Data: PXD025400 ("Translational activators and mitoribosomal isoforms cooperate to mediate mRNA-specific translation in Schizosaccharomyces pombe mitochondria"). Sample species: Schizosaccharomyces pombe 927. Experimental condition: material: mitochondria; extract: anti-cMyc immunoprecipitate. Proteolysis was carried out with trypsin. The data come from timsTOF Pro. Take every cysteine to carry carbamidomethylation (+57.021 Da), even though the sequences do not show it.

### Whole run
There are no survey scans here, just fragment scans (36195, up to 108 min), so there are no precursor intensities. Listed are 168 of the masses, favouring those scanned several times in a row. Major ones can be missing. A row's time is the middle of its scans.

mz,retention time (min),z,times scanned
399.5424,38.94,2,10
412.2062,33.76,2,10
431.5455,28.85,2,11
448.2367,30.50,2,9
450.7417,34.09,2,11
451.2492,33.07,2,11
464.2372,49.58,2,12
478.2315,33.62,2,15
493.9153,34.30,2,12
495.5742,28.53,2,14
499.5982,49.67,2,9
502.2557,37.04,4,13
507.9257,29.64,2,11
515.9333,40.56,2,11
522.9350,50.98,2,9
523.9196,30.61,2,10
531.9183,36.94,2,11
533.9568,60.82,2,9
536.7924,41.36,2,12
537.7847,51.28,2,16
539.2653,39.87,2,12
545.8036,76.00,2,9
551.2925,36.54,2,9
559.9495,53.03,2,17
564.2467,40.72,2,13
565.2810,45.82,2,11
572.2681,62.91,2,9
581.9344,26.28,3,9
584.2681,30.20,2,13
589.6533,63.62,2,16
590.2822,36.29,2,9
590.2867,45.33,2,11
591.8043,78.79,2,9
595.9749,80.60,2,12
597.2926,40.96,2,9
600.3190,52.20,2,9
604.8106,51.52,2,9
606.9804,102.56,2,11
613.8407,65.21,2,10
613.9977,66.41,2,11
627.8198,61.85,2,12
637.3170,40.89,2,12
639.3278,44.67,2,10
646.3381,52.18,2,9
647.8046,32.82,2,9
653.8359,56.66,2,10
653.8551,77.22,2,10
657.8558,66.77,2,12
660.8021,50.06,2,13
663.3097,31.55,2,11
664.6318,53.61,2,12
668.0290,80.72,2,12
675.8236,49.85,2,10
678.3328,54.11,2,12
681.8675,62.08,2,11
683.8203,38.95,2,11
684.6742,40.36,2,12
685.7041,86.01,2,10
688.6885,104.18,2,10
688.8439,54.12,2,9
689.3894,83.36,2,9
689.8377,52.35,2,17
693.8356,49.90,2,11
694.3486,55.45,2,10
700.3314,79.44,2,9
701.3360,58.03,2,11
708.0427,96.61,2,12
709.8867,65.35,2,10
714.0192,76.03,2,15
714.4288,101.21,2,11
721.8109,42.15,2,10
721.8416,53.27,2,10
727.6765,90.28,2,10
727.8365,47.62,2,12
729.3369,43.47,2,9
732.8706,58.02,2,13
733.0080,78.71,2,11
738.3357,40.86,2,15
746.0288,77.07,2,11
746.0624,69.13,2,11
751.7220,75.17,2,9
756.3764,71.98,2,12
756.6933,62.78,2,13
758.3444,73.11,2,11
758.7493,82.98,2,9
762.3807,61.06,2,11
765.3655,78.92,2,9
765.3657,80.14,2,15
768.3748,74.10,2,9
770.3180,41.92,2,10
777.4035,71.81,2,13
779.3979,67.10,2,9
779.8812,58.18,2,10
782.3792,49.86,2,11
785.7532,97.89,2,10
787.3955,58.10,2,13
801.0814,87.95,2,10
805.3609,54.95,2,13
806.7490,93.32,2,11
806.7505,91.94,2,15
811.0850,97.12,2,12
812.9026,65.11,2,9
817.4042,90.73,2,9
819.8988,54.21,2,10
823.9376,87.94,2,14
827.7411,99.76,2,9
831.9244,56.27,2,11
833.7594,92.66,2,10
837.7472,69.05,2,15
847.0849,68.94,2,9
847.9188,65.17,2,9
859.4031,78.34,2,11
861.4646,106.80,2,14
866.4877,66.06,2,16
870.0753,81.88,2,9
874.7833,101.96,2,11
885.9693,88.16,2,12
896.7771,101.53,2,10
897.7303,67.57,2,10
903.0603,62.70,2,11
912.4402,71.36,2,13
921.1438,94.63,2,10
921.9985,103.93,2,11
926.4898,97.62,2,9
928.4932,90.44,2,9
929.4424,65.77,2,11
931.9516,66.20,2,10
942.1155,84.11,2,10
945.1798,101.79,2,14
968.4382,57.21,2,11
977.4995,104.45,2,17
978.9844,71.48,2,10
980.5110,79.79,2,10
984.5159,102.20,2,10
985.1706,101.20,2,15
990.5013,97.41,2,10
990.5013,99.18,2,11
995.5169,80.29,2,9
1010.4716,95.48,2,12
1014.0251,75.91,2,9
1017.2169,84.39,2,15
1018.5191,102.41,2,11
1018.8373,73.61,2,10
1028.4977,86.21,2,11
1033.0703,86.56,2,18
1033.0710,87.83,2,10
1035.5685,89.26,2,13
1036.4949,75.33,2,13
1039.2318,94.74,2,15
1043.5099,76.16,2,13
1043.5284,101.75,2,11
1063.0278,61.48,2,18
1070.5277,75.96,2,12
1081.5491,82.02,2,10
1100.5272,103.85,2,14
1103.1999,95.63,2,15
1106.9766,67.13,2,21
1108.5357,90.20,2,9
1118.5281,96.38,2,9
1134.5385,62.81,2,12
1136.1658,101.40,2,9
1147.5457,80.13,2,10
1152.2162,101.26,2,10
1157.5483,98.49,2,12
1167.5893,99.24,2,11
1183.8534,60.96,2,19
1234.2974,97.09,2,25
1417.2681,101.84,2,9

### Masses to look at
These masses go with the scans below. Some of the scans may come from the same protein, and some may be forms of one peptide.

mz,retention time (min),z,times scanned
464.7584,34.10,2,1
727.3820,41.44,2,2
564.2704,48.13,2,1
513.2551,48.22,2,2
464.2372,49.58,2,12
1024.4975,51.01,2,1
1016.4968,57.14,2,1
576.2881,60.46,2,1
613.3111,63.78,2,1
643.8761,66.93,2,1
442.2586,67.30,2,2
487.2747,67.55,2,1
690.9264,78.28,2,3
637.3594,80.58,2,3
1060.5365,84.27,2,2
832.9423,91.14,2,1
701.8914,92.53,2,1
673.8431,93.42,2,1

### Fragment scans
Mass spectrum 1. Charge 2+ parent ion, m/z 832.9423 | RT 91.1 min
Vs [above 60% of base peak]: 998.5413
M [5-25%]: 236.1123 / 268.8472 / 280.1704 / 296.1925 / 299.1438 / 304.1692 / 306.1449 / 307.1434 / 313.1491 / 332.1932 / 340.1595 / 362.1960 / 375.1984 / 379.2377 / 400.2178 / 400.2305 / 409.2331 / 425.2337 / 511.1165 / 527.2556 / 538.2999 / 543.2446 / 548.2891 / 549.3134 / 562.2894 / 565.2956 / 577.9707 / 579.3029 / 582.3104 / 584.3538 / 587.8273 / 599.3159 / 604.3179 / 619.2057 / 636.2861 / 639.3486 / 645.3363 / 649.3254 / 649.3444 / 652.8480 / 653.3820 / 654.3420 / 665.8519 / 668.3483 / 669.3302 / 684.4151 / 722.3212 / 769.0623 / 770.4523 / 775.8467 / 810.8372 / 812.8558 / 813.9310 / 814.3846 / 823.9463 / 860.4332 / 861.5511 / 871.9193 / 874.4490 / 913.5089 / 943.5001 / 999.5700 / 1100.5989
Fragment ions: 400.2305 y4; 584.3538 y6; 770.4523 y8; 998.5413 y10; 332.1932 b3; 548.2891 b5-H2O; 649.3254 b6-H2O; 823.9463 prec-H2O²⁺; 306.1449 FAS internal
Peptide: LFASFTPMSVALPAGR, 0.90
From: Uncharacterized protein P4H10.18c (SPBP4H10.18c, Q9P7D1)

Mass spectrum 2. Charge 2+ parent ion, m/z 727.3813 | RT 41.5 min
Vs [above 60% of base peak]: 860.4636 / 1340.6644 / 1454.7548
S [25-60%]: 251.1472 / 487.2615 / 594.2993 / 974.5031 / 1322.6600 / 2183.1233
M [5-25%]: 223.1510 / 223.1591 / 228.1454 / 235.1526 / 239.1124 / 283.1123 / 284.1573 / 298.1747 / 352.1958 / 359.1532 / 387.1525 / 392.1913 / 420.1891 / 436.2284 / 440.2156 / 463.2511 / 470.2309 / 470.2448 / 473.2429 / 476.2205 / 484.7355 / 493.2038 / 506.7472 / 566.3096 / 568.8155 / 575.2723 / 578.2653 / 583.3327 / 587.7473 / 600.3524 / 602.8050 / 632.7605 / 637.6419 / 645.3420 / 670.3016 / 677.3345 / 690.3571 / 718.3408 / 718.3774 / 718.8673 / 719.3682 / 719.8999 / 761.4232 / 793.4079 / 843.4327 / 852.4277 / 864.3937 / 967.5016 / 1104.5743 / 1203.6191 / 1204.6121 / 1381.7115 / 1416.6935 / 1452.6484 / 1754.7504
Fragment ions: 487.2615 y4; 600.3524 y5; 860.4636 y7; 974.5031 y8; 1203.6191 y10; 1340.6644 y11; 251.1472 b2; 352.1958 b3; 594.2993 b5; 967.5016 b8; 470.2309 y4-NH3; 843.4327 y7-NH3; 1322.6600 y11-H2O; 223.1591 a2; 718.3774 prec-H2O²⁺; 718.8673 prec-NH3²⁺; 239.1124 HT internal; 719.3682 prec-NH3²⁺ M+1; 1204.6121 y10 M+1
Peptide: IHTQNPYIPTNR, 0.99
From: Probable phosphatidylglycerophosphatase, mitochondrial (gep4, Q9Y7U3)

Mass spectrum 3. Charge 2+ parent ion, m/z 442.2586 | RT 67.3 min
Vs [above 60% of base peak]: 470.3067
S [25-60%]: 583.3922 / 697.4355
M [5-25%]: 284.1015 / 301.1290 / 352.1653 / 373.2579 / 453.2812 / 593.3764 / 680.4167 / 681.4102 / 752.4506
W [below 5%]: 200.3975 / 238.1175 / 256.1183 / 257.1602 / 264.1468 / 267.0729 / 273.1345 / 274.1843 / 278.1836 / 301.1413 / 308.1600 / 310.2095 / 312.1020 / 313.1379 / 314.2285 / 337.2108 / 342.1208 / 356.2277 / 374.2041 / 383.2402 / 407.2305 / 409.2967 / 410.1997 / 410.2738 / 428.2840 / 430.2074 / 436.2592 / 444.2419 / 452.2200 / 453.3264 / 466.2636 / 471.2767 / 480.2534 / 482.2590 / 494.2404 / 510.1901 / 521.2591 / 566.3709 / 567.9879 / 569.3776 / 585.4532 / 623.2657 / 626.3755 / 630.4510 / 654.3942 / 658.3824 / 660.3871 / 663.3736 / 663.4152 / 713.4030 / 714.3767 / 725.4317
Fragment ions: 274.1843 y2; 373.2579 y3; 470.3067 y4; 583.3922 y5; 697.4355 y6; 301.1290 b2; 257.1602 y2-NH3; 356.2277 y3-NH3; 453.2812 y4-NH3; 566.3709 y5-NH3; 680.4167 y6-NH3; 284.1015 b2-NH3; 494.2404 b4-NH3; 273.1345 a2; 310.2095 IPV internal
Peptide: WNIPVVR, 0.99
From: Probable phosphatidylglycerophosphatase, mitochondrial (gep4, Q9Y7U3)

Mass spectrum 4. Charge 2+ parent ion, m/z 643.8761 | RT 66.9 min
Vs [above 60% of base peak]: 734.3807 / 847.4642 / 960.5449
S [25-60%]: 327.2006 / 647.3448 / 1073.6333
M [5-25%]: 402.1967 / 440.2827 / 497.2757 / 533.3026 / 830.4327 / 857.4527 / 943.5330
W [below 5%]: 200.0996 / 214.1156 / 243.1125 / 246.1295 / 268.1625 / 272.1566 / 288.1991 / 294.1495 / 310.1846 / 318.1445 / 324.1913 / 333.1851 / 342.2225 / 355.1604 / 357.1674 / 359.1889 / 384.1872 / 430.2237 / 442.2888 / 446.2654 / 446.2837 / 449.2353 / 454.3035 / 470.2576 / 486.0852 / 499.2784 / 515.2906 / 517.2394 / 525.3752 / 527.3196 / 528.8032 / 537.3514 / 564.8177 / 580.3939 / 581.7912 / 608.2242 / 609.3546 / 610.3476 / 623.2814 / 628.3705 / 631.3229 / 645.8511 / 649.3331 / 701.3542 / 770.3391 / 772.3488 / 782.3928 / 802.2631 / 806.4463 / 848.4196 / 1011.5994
Fragment ions: 333.1851 y3; 446.2654 y4; 533.3026 y5; 647.3448 y6; 734.3807 y7; 847.4642 y8; 960.5449 y9; 1073.6333 y10; 214.1156 b2; 327.2006 b3; 440.2827 b4; 1011.5994 b10; 515.2906 y5-H2O; 830.4327 y8-NH3; 943.5330 y9-NH3; 528.8032 y10-NH3²⁺; 359.1889 SIGT internal; 402.1967 LSNS internal
Peptide: NVILLSNSIGTR, 0.99
From: Probable phosphatidylglycerophosphatase, mitochondrial (gep4, Q9Y7U3)

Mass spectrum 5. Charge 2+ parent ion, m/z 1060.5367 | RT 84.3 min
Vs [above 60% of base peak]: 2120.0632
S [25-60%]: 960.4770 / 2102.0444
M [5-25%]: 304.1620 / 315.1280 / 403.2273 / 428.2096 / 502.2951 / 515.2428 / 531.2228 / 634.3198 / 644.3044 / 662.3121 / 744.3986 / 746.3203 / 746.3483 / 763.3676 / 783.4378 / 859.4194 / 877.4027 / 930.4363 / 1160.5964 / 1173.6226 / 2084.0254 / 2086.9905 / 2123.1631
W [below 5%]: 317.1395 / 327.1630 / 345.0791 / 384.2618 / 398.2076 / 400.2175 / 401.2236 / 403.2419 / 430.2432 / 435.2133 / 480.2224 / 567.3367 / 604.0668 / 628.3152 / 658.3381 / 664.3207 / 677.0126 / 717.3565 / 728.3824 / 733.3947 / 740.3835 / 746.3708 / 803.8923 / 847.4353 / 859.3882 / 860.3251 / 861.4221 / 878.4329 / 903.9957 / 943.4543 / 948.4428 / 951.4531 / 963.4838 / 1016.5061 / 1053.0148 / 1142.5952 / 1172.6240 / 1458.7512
Fragment ions: 304.1620 y2; 403.2273 y3; 502.2951 y4; 744.3986 y6; 859.4194 y7; 960.4770 y8; 1172.6240 y10; 1458.7512 y13; 315.1280 b3; 428.2096 b4; 515.2428 b5; 662.3121 b6; 763.3676 b7; 877.4027 b8; 948.4428 b9; 1160.5964 b11; 943.4543 y8-NH3; 644.3044 b6-H2O; 746.3483 b7-NH3; 859.3882 b8-H2O; 930.4363 b9-H2O; 1142.5952 b11-H2O; 400.2175 a4; 634.3198 a6; 2120.0632 prec
Peptide: ENALSFTNALVTDNQVVER, 0.99
From: Protein transport protein use1 (use1, O13785)

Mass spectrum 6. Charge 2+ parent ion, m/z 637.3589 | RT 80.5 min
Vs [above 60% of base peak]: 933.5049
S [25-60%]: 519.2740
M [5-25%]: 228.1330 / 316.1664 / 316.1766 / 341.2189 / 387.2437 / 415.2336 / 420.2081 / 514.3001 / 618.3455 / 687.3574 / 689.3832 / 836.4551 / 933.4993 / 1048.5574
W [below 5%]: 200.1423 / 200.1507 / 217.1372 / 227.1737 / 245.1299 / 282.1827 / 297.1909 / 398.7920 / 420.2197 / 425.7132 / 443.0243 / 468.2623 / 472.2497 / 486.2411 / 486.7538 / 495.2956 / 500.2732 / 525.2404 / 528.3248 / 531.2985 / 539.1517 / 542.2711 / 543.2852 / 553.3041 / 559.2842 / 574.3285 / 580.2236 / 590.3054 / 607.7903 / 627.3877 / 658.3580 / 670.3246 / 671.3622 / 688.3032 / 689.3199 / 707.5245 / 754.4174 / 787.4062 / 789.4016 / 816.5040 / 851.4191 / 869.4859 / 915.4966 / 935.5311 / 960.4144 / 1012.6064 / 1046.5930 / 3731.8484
Fragment ions: 420.2081 y4; 519.2740 y5; 618.3455 y6; 689.3832 y7; 836.4551 y8; 933.5049 y9; 1046.5930 y10; 228.1330 b2; 341.2189 b3; 671.3622 y7-H2O; 915.4966 y9-H2O; 200.1423 a2; 227.1737 LI internal; 245.1299 PF internal; 316.1664 PFA internal; 415.2336 PFAV internal; 514.3001 PFAVV internal
Peptide: NLIPFAVVGSEK, 0.99
From: Septin homolog spn2 (spn2, Q09116)

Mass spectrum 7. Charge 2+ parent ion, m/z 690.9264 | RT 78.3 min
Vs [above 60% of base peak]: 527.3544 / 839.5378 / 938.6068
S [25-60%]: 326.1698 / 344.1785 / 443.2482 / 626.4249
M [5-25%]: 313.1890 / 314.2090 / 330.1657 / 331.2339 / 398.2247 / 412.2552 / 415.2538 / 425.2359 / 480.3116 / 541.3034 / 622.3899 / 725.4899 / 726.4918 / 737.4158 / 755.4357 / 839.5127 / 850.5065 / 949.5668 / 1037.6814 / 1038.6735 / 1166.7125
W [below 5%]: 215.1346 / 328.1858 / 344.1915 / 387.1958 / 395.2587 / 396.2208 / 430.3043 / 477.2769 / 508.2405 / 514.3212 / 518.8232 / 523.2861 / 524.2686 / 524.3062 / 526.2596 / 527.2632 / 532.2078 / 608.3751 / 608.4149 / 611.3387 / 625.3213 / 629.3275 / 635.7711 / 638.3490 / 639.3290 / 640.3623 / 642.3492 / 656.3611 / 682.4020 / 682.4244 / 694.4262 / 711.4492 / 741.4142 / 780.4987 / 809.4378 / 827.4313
Fragment ions: 331.2339 y3; 430.3043 y4; 527.3544 y5; 626.4249 y6; 725.4899 y7; 839.5378 y8; 938.6068 y9; 1037.6814 y10; 1166.7125 y11; 344.1785 b3; 443.2482 b4; 656.3611 b6; 755.4357 b7; 314.2090 y3-NH3; 326.1698 b3-H2O; 425.2359 b4-H2O; 524.3062 b5-H2O; 638.3490 b6-H2O; 639.3290 b6-NH3; 737.4158 b7-H2O; 415.2538 a4; 682.4244 prec-NH3²⁺; 313.1890 VVN internal; 328.1858 EVV internal; 330.1657 TEV internal; 412.2552 VVNV internal
Peptide: LTEVVNVVPVIAK, 0.99
From: Septin homolog spn2 (spn2, Q09116)

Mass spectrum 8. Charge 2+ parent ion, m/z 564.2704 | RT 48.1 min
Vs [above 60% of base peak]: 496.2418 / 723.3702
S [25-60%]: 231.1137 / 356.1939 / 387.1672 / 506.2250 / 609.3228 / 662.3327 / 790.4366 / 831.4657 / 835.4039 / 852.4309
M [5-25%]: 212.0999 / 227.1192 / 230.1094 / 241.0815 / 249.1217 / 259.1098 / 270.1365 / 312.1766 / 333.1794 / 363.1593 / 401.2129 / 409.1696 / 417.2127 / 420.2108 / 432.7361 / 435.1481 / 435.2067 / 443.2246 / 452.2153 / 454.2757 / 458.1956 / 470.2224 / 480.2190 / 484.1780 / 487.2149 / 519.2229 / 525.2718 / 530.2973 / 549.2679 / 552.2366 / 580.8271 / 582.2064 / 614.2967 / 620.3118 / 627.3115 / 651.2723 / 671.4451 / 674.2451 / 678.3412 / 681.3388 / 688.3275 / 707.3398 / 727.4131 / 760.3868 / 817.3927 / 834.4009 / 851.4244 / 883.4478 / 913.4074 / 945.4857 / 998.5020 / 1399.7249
Fragment ions: 333.1794 y3; 496.2418 y4; 609.3228 y5; 723.3702 y6; 851.4244 y7; 998.5020 y8; 519.2229 b4; 834.4009 y7-NH3; 417.2127 y7-H2O²⁺; 259.1098 b2-H2O; 387.1672 b3-H2O; 614.2967 b5-H2O; 249.1217 a2; 356.1939 QNI internal
Peptide: EFQNIYGEK, 0.99
From: Probable phosphatidylglycerophosphatase, mitochondrial (gep4, Q9Y7U3)

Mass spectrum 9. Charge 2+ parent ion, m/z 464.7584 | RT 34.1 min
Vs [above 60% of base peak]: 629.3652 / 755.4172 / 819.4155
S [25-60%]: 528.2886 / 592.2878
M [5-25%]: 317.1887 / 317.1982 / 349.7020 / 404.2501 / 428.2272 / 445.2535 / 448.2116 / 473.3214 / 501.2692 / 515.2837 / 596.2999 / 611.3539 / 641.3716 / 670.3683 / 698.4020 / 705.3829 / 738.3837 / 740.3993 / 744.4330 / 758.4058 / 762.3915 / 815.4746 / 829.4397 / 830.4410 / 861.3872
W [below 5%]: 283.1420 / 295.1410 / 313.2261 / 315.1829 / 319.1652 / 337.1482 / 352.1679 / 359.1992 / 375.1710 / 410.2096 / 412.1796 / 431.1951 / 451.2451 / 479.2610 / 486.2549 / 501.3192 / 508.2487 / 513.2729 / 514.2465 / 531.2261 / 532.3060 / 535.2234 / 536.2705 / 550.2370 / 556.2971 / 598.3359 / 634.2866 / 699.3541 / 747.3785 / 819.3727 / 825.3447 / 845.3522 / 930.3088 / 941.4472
Fragment ions: 404.2501 y4; 532.3060 y5; 629.3652 y6; 315.1829 y6²⁺; 758.4058 y7; 829.4397 y8; 515.2837 y5-NH3; 611.3539 y6-H2O; 740.3993 y7-H2O; 508.2487 b5-NH3; 283.1420 PQG internal; 412.1796 EPQG internal
Peptide: VAEPQGLSK, 0.99
From: Protein transport protein use1 (use1, O13785)

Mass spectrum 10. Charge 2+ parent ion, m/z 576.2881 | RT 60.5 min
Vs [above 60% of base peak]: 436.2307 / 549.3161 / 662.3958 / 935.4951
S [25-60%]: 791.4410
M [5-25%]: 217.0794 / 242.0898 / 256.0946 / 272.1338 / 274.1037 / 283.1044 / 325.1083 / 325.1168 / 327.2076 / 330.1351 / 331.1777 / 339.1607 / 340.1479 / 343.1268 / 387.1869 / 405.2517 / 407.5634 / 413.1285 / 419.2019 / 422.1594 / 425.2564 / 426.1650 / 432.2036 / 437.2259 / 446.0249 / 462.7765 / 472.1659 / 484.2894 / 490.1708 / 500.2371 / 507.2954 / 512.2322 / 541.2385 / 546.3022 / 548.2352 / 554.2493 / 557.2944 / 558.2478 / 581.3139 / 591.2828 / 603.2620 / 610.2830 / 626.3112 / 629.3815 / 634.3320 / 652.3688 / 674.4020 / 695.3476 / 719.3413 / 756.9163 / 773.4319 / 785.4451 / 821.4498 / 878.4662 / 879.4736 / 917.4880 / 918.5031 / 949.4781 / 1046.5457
Fragment ions: 436.2307 y4; 549.3161 y5; 662.3958 y6; 791.4410 y7; 878.4662 y8; 935.4951 y9; 217.0794 b2; 274.1037 b3; 490.1708 b5; 603.2620 b6; 272.1338 y3-NH3; 419.2019 y4-NH3; 773.4319 y7-H2O; 917.4880 y9-H2O; 256.0946 b3-H2O; 343.1268 b4-H2O; 472.1659 b5-H2O; 387.1869 GSEL internal
Peptide: SEGSELIFGGR, 0.99
From: Uncharacterized protein P4H10.18c (SPBP4H10.18c, Q9P7D1)

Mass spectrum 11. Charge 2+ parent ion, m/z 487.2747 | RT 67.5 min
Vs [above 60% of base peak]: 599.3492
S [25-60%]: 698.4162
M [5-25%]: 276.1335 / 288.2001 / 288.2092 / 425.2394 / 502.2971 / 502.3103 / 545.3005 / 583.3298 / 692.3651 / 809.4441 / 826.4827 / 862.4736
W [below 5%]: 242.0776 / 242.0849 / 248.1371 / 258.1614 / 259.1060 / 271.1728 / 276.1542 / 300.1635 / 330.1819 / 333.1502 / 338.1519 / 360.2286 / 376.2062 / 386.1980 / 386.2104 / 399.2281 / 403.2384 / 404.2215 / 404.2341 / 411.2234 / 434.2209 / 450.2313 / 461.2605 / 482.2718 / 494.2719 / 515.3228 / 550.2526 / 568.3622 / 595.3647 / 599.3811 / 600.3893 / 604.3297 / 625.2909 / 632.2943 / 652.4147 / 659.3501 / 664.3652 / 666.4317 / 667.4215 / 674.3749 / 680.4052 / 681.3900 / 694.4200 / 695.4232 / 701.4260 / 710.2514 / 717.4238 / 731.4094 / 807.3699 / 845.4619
Fragment ions: 288.2001 y2; 502.2971 y4; 599.3492 y5; 698.4162 y6; 826.4827 y7; 276.1335 b2; 271.1728 y2-NH3; 386.1980 y3-NH3; 680.4052 y6-H2O; 681.3900 y6-NH3; 809.4441 y7-NH3; 259.1060 b2-NH3; 248.1371 a2; 411.2234 VPVD internal; 425.2394 PVDI internal
Peptide: FQVPVDIR, 0.99
From: Probable phosphatidylglycerophosphatase, mitochondrial (gep4, Q9Y7U3)

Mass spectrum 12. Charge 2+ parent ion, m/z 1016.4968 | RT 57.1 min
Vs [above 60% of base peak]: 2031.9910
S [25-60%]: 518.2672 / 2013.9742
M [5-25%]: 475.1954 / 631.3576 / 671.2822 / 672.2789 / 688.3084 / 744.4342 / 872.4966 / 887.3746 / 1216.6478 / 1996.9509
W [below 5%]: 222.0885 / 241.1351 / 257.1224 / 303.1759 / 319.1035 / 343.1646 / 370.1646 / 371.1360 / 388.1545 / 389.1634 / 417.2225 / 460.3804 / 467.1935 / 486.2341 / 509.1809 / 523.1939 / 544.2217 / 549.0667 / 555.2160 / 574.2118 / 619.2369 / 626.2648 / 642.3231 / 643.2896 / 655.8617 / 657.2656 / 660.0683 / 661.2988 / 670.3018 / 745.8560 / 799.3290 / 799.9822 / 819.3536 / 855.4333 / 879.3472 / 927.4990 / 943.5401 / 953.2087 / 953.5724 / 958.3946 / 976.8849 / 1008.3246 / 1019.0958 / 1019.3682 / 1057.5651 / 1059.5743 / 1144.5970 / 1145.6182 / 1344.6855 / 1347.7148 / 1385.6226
Fragment ions: 303.1759 y2; 417.2225 y3; 518.2672 y4; 631.3576 y5; 744.4342 y6; 872.4966 y7; 943.5401 y8; 1057.5651 y9; 1144.5970 y10; 1344.6855 y12; 257.1224 b2; 475.1954 b4; 688.3084 b6; 371.1360 b3-NH3; 670.3018 b6-H2O; 671.2822 b6-NH3; 799.3290 b7-H2O; 958.3946 b9-NH3; 2031.9910 prec
Peptide: QQMSNVEASNAQLLTNQR, 0.99
From: Protein transport protein use1 (use1, O13785)

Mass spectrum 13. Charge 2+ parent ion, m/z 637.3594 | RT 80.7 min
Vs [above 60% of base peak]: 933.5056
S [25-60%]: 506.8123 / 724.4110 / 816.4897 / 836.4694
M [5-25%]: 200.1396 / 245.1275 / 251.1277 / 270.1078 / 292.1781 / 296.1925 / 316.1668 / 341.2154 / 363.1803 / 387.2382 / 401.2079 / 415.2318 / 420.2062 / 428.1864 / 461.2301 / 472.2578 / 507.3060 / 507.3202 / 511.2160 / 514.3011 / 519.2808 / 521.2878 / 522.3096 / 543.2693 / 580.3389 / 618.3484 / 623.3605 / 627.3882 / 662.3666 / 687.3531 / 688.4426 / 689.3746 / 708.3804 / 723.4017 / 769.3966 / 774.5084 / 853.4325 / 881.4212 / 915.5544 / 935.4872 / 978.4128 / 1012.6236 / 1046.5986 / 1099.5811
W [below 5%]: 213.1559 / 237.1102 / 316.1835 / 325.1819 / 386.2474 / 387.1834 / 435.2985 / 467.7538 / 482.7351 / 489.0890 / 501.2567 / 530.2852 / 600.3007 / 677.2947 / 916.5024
The same precursor as scan 6 and at about the same time. Shared peaks include that scan's b3, y4, y5, y6, y7, y9 and y10.
Fragment ions: 363.1803 y3; 420.2062 y4; 519.2808 y5; 618.3484 y6; 689.3746 y7; 933.5056 y9; 1046.5986 y10; 580.3389 y11²⁺; 341.2154 b3; 501.2567 y5-H2O; 200.1396 a2; 316.1668 PFA internal; 415.2318 PFAV internal; 514.3011 PFAVV internal
Peptide: NLIPFAVVGSEK, 0.99
From: Septin homolog spn2 (spn2, Q09116)

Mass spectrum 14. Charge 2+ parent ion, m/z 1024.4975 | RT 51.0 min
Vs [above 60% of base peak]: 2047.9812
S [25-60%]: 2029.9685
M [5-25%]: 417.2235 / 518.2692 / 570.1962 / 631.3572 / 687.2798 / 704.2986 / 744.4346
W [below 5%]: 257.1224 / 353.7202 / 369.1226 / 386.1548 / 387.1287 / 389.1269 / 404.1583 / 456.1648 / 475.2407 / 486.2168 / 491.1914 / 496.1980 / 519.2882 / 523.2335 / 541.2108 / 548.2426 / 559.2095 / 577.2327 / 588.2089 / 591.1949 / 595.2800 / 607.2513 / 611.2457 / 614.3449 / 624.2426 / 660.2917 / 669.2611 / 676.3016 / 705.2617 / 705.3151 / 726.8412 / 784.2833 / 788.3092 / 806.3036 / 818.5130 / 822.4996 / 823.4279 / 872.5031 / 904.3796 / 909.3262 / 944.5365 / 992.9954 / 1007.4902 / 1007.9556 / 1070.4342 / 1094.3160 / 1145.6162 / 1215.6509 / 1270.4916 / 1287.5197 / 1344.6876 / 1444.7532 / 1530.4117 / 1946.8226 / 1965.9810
Relative to scan 12, this peptide measures about 16.00 Da heavier. Recurring here: that scan's b2, y3, y4, y5, y6, y7 and y12. Moved by the same mass: scan 12's b4 to 491.1914, b6 to 704.2986.
Fragment ions: 417.2235 y3; 518.2692 y4; 631.3572 y5; 744.4346 y6; 872.5031 y7; 1215.6509 y11; 1344.6876 y12; 257.1224 b2; 404.1583 b3; 491.1914 b4; 704.2986 b6; 904.3796 b8; 386.1548 b3-H2O; 387.1287 b3-NH3; 588.2089 b5-NH3; 687.2798 b6-NH3; 1287.5197 b12-NH3; 2047.9812 prec
Peptide: QQM[+15.9949]SNVEASNAQLLTNQR, 0.99
From: Protein transport protein use1 (use1, O13785)

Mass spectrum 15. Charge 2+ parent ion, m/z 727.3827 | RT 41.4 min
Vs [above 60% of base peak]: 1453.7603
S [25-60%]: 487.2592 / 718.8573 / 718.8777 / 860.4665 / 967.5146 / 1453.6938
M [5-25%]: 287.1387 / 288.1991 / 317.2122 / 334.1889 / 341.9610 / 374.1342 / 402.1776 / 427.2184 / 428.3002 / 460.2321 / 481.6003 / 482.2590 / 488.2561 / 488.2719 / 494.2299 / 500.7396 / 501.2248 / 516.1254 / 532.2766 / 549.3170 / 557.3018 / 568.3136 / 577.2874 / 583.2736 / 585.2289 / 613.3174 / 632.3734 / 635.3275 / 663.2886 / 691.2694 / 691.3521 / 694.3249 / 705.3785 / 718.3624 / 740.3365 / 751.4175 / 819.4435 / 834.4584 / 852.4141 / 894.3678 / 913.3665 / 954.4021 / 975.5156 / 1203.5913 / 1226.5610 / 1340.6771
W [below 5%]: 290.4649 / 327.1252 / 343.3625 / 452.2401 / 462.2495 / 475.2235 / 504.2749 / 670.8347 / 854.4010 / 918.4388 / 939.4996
The same precursor as scan 2 and at about the same time. Shared peaks include scan 2's b8, y4, y7 and y11.
Fragment ions: 487.2592 y4; 860.4665 y7; 1203.5913 y10; 1340.6771 y11; 670.8347 y11²⁺; 691.3521 b6; 854.4010 b7; 967.5146 b8; 334.1889 b3-H2O; 462.2495 b4-H2O; 939.4996 a8; 718.3624 prec-H2O²⁺; 718.8777 prec-NH3²⁺
Peptide: IHTQNPYIPTNR, 0.99
From: Probable phosphatidylglycerophosphatase, mitochondrial (gep4, Q9Y7U3)

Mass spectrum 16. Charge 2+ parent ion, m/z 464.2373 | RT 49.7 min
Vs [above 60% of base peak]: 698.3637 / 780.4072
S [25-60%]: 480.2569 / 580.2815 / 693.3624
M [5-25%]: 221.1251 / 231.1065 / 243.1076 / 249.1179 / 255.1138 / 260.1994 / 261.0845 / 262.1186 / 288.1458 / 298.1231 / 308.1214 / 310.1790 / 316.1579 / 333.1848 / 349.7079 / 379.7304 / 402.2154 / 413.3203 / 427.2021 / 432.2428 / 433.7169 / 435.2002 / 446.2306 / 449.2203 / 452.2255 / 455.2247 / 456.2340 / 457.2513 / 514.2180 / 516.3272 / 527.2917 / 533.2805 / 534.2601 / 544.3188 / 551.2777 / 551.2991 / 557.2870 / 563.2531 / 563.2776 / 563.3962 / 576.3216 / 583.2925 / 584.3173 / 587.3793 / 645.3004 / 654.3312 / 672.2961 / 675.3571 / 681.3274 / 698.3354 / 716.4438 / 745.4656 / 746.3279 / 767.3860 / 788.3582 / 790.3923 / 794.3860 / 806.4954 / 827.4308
Fragment ions: 452.2255 y3; 580.2815 y4; 693.3624 y5; 780.4072 y6; 435.2002 y3-NH3; 563.2531 y4-NH3; 455.2247 prec-H2O²⁺
Peptide: FSIQYNR, 0.80
From: ATP synthase subunit gamma, mitochondrial (atp3, O74754), if the peptide is right

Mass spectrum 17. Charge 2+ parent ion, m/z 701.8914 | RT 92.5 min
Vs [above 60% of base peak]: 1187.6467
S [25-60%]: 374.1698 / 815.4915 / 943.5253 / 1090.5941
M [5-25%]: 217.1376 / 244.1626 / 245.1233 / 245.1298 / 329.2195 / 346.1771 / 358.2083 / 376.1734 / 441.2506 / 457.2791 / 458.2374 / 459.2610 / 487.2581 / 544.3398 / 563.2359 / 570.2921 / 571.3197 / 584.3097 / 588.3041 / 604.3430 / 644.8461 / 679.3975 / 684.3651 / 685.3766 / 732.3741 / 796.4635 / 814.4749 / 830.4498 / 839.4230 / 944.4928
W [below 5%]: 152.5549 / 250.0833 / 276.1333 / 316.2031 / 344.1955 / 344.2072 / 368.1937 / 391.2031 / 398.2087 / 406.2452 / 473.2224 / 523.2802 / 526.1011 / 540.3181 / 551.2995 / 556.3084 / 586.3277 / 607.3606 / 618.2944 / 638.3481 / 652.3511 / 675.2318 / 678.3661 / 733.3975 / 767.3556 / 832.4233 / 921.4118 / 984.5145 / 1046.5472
Fragment ions: 244.1626 y2; 358.2083 y3; 457.2791 y4; 604.3430 y5; 814.4749 y7; 943.5253 y8; 1090.5941 y9; 1187.6467 y10; 644.8461 y11²⁺; 459.2610 b4; 588.3041 b5; 684.3651 y6-NH3; 441.2506 b4-H2O; 570.2921 b5-H2O; 245.1298 PF internal; 344.1955 PFV internal; 346.1771 TPF internal; 374.1698 PFE internal; 458.2374 PFVN internal; 487.2581 PFEL internal; 584.3097 PFELP internal
Peptide: ITPFELPFVNPK as its M+1 isotope, 0.99
From: Uncharacterized protein P4H10.18c (SPBP4H10.18c, Q9P7D1)

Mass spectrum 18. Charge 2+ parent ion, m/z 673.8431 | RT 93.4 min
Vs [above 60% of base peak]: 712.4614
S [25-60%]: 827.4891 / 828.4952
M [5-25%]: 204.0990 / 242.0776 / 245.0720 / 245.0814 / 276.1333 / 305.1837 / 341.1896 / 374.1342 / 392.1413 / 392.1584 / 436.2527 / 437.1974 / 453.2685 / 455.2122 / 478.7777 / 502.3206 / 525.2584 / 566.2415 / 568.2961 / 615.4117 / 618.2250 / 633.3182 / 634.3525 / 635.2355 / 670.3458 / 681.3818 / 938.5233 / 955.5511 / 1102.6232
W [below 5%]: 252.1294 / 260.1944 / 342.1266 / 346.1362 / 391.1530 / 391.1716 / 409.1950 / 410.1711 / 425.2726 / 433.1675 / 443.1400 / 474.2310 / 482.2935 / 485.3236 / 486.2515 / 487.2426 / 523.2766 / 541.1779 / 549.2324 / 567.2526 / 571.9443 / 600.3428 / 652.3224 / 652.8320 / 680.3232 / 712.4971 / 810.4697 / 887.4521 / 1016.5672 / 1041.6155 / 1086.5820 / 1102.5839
Fragment ions: 260.1944 y2; 502.3206 y4; 615.4117 y5; 712.4614 y6; 827.4891 y7; 955.5511 y8; 1102.6232 y9; 245.0814 b2; 392.1413 b3; 635.2355 b5; 810.4697 y7-NH3; 938.5233 y8-NH3; 374.1342 b3-H2O; 276.1333 FQ internal; 455.2122 DPLE internal
Peptide: DEFQDPLELLK, 0.99
From: Protein transport protein use1 (use1, O13785)

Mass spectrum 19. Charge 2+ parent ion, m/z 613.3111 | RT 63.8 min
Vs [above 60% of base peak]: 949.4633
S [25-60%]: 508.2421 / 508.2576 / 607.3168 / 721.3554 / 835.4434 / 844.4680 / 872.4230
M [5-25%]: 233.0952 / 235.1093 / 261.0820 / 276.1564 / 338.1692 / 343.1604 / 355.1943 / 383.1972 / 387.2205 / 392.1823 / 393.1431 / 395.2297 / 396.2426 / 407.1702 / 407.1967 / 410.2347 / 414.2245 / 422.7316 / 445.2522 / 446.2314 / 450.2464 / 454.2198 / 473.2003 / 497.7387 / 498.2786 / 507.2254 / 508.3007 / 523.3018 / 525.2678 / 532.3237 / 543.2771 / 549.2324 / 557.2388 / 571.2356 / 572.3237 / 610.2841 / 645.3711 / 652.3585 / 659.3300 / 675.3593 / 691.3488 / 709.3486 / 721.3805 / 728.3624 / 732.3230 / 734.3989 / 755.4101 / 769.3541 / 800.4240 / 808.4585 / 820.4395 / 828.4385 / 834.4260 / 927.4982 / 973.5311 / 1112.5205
Fragment ions: 276.1564 y2; 407.1967 y3; 508.2421 y4; 607.3168 y5; 721.3554 y6; 834.4260 y7; 949.4633 y8; 1112.5205 y9; 392.1823 b3; 343.1604 DLN internal
Peptide: IYDLNVTMEK, 0.99
From: Protein transport protein use1 (use1, O13785)

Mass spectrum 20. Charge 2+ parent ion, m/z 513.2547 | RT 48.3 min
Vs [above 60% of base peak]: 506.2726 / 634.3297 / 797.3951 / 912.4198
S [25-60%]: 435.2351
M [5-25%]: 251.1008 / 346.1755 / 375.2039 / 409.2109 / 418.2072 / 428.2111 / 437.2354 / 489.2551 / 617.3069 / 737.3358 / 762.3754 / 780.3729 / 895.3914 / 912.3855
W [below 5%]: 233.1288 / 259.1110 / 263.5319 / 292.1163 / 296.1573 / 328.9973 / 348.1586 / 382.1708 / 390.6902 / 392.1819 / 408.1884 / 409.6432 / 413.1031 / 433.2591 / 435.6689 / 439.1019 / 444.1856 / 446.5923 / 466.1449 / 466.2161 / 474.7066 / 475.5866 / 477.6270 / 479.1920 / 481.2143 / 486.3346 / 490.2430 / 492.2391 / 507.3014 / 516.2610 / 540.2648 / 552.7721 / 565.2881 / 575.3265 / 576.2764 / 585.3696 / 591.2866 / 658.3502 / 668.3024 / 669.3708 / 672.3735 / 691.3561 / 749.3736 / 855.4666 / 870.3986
Fragment ions: 435.2351 y3; 506.2726 y4; 634.3297 y5; 797.3951 y6; 912.4198 y7; 392.1819 b3; 418.2072 y3-NH3; 617.3069 y5-NH3; 780.3729 y6-NH3; 390.6902 y6-NH3²⁺; 895.3914 y7-NH3
Peptide: LDYQAPYR, 0.99
From: Septin homolog spn2 (spn2, Q09116)

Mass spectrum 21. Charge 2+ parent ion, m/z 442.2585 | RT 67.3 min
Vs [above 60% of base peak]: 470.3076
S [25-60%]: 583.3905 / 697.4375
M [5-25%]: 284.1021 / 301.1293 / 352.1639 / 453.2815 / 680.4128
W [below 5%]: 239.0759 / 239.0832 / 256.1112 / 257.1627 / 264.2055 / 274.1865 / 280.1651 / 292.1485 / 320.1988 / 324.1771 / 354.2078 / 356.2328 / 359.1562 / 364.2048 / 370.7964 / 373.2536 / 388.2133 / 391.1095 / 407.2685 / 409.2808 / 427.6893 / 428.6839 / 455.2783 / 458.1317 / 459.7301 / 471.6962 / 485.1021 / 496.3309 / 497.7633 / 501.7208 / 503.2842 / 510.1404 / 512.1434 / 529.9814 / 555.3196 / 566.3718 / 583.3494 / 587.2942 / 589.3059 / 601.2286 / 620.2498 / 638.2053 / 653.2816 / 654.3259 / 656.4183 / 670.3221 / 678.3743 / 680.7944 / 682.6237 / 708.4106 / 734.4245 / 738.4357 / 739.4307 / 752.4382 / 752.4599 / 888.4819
The same precursor as scan 3 and at about the same time. Shared peaks include that scan's b2, y2, y3, y4, y5 and y6.
Fragment ions: 274.1865 y2; 373.2536 y3; 470.3076 y4; 583.3905 y5; 697.4375 y6; 301.1293 b2; 257.1627 y2-NH3; 356.2328 y3-NH3; 453.2815 y4-NH3; 680.4128 y6-NH3; 284.1021 b2-NH3; 409.2808 IPVV internal
Peptide: WNIPVVR, 0.99
From: Probable phosphatidylglycerophosphatase, mitochondrial (gep4, Q9Y7U3)

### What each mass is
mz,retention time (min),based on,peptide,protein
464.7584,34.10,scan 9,VAEPQGLSK,use1
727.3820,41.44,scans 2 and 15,IHTQNPYIPTNR,gep4
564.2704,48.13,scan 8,EFQNIYGEK,gep4
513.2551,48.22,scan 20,LDYQAPYR,spn2
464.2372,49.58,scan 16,FSIQYNR (uncertain),"atp3, if the peptide is right"
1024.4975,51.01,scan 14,QQM[+15.9949]SNVEASNAQLLTNQR,use1
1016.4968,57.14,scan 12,QQMSNVEASNAQLLTNQR,use1
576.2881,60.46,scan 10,SEGSELIFGGR,SPBP4H10.18c
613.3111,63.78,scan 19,IYDLNVTMEK,use1
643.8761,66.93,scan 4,NVILLSNSIGTR,gep4
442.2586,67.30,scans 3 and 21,WNIPVVR,gep4
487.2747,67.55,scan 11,FQVPVDIR,gep4
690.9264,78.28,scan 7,LTEVVNVVPVIAK,spn2
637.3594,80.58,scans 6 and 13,NLIPFAVVGSEK,spn2
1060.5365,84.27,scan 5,ENALSFTNALVTDNQVVER,use1
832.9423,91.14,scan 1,LFASFTPMSVALPAGR,SPBP4H10.18c
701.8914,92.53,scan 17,ITPFELPFVNPK as its M+1 isotope,SPBP4H10.18c
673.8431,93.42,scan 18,DEFQDPLELLK,use1

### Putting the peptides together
- Scans 1, 10 and 17: 3 peptides of Uncharacterized protein P4H10.18c (SPBP4H10.18c, Q9P7D1). These scans cover residues 43-53 and 266-293 of its 314 residues.
- Scans 2, 3, 4, 8, 11, 15 and 21: 5 peptides of Probable phosphatidylglycerophosphatase, mitochondrial (gep4, Q9Y7U3). These scans cover residues 45-52, 80-100, 116-122 and 196-207 of its 209 residues.
- Scans 5, 9, 12, 14, 18 and 19: 5 peptides of Protein transport protein use1 (use1, O13785). These scans cover residues 18-28, 51-59, 68-77, 110-127 and 146-164 of its 222 residues.
- Scans 6, 7, 13 and 20: 3 peptides of Septin homolog spn2 (spn2, Q09116). These scans cover residues 64-71, 167-179 and 227-238 of its 331 residues.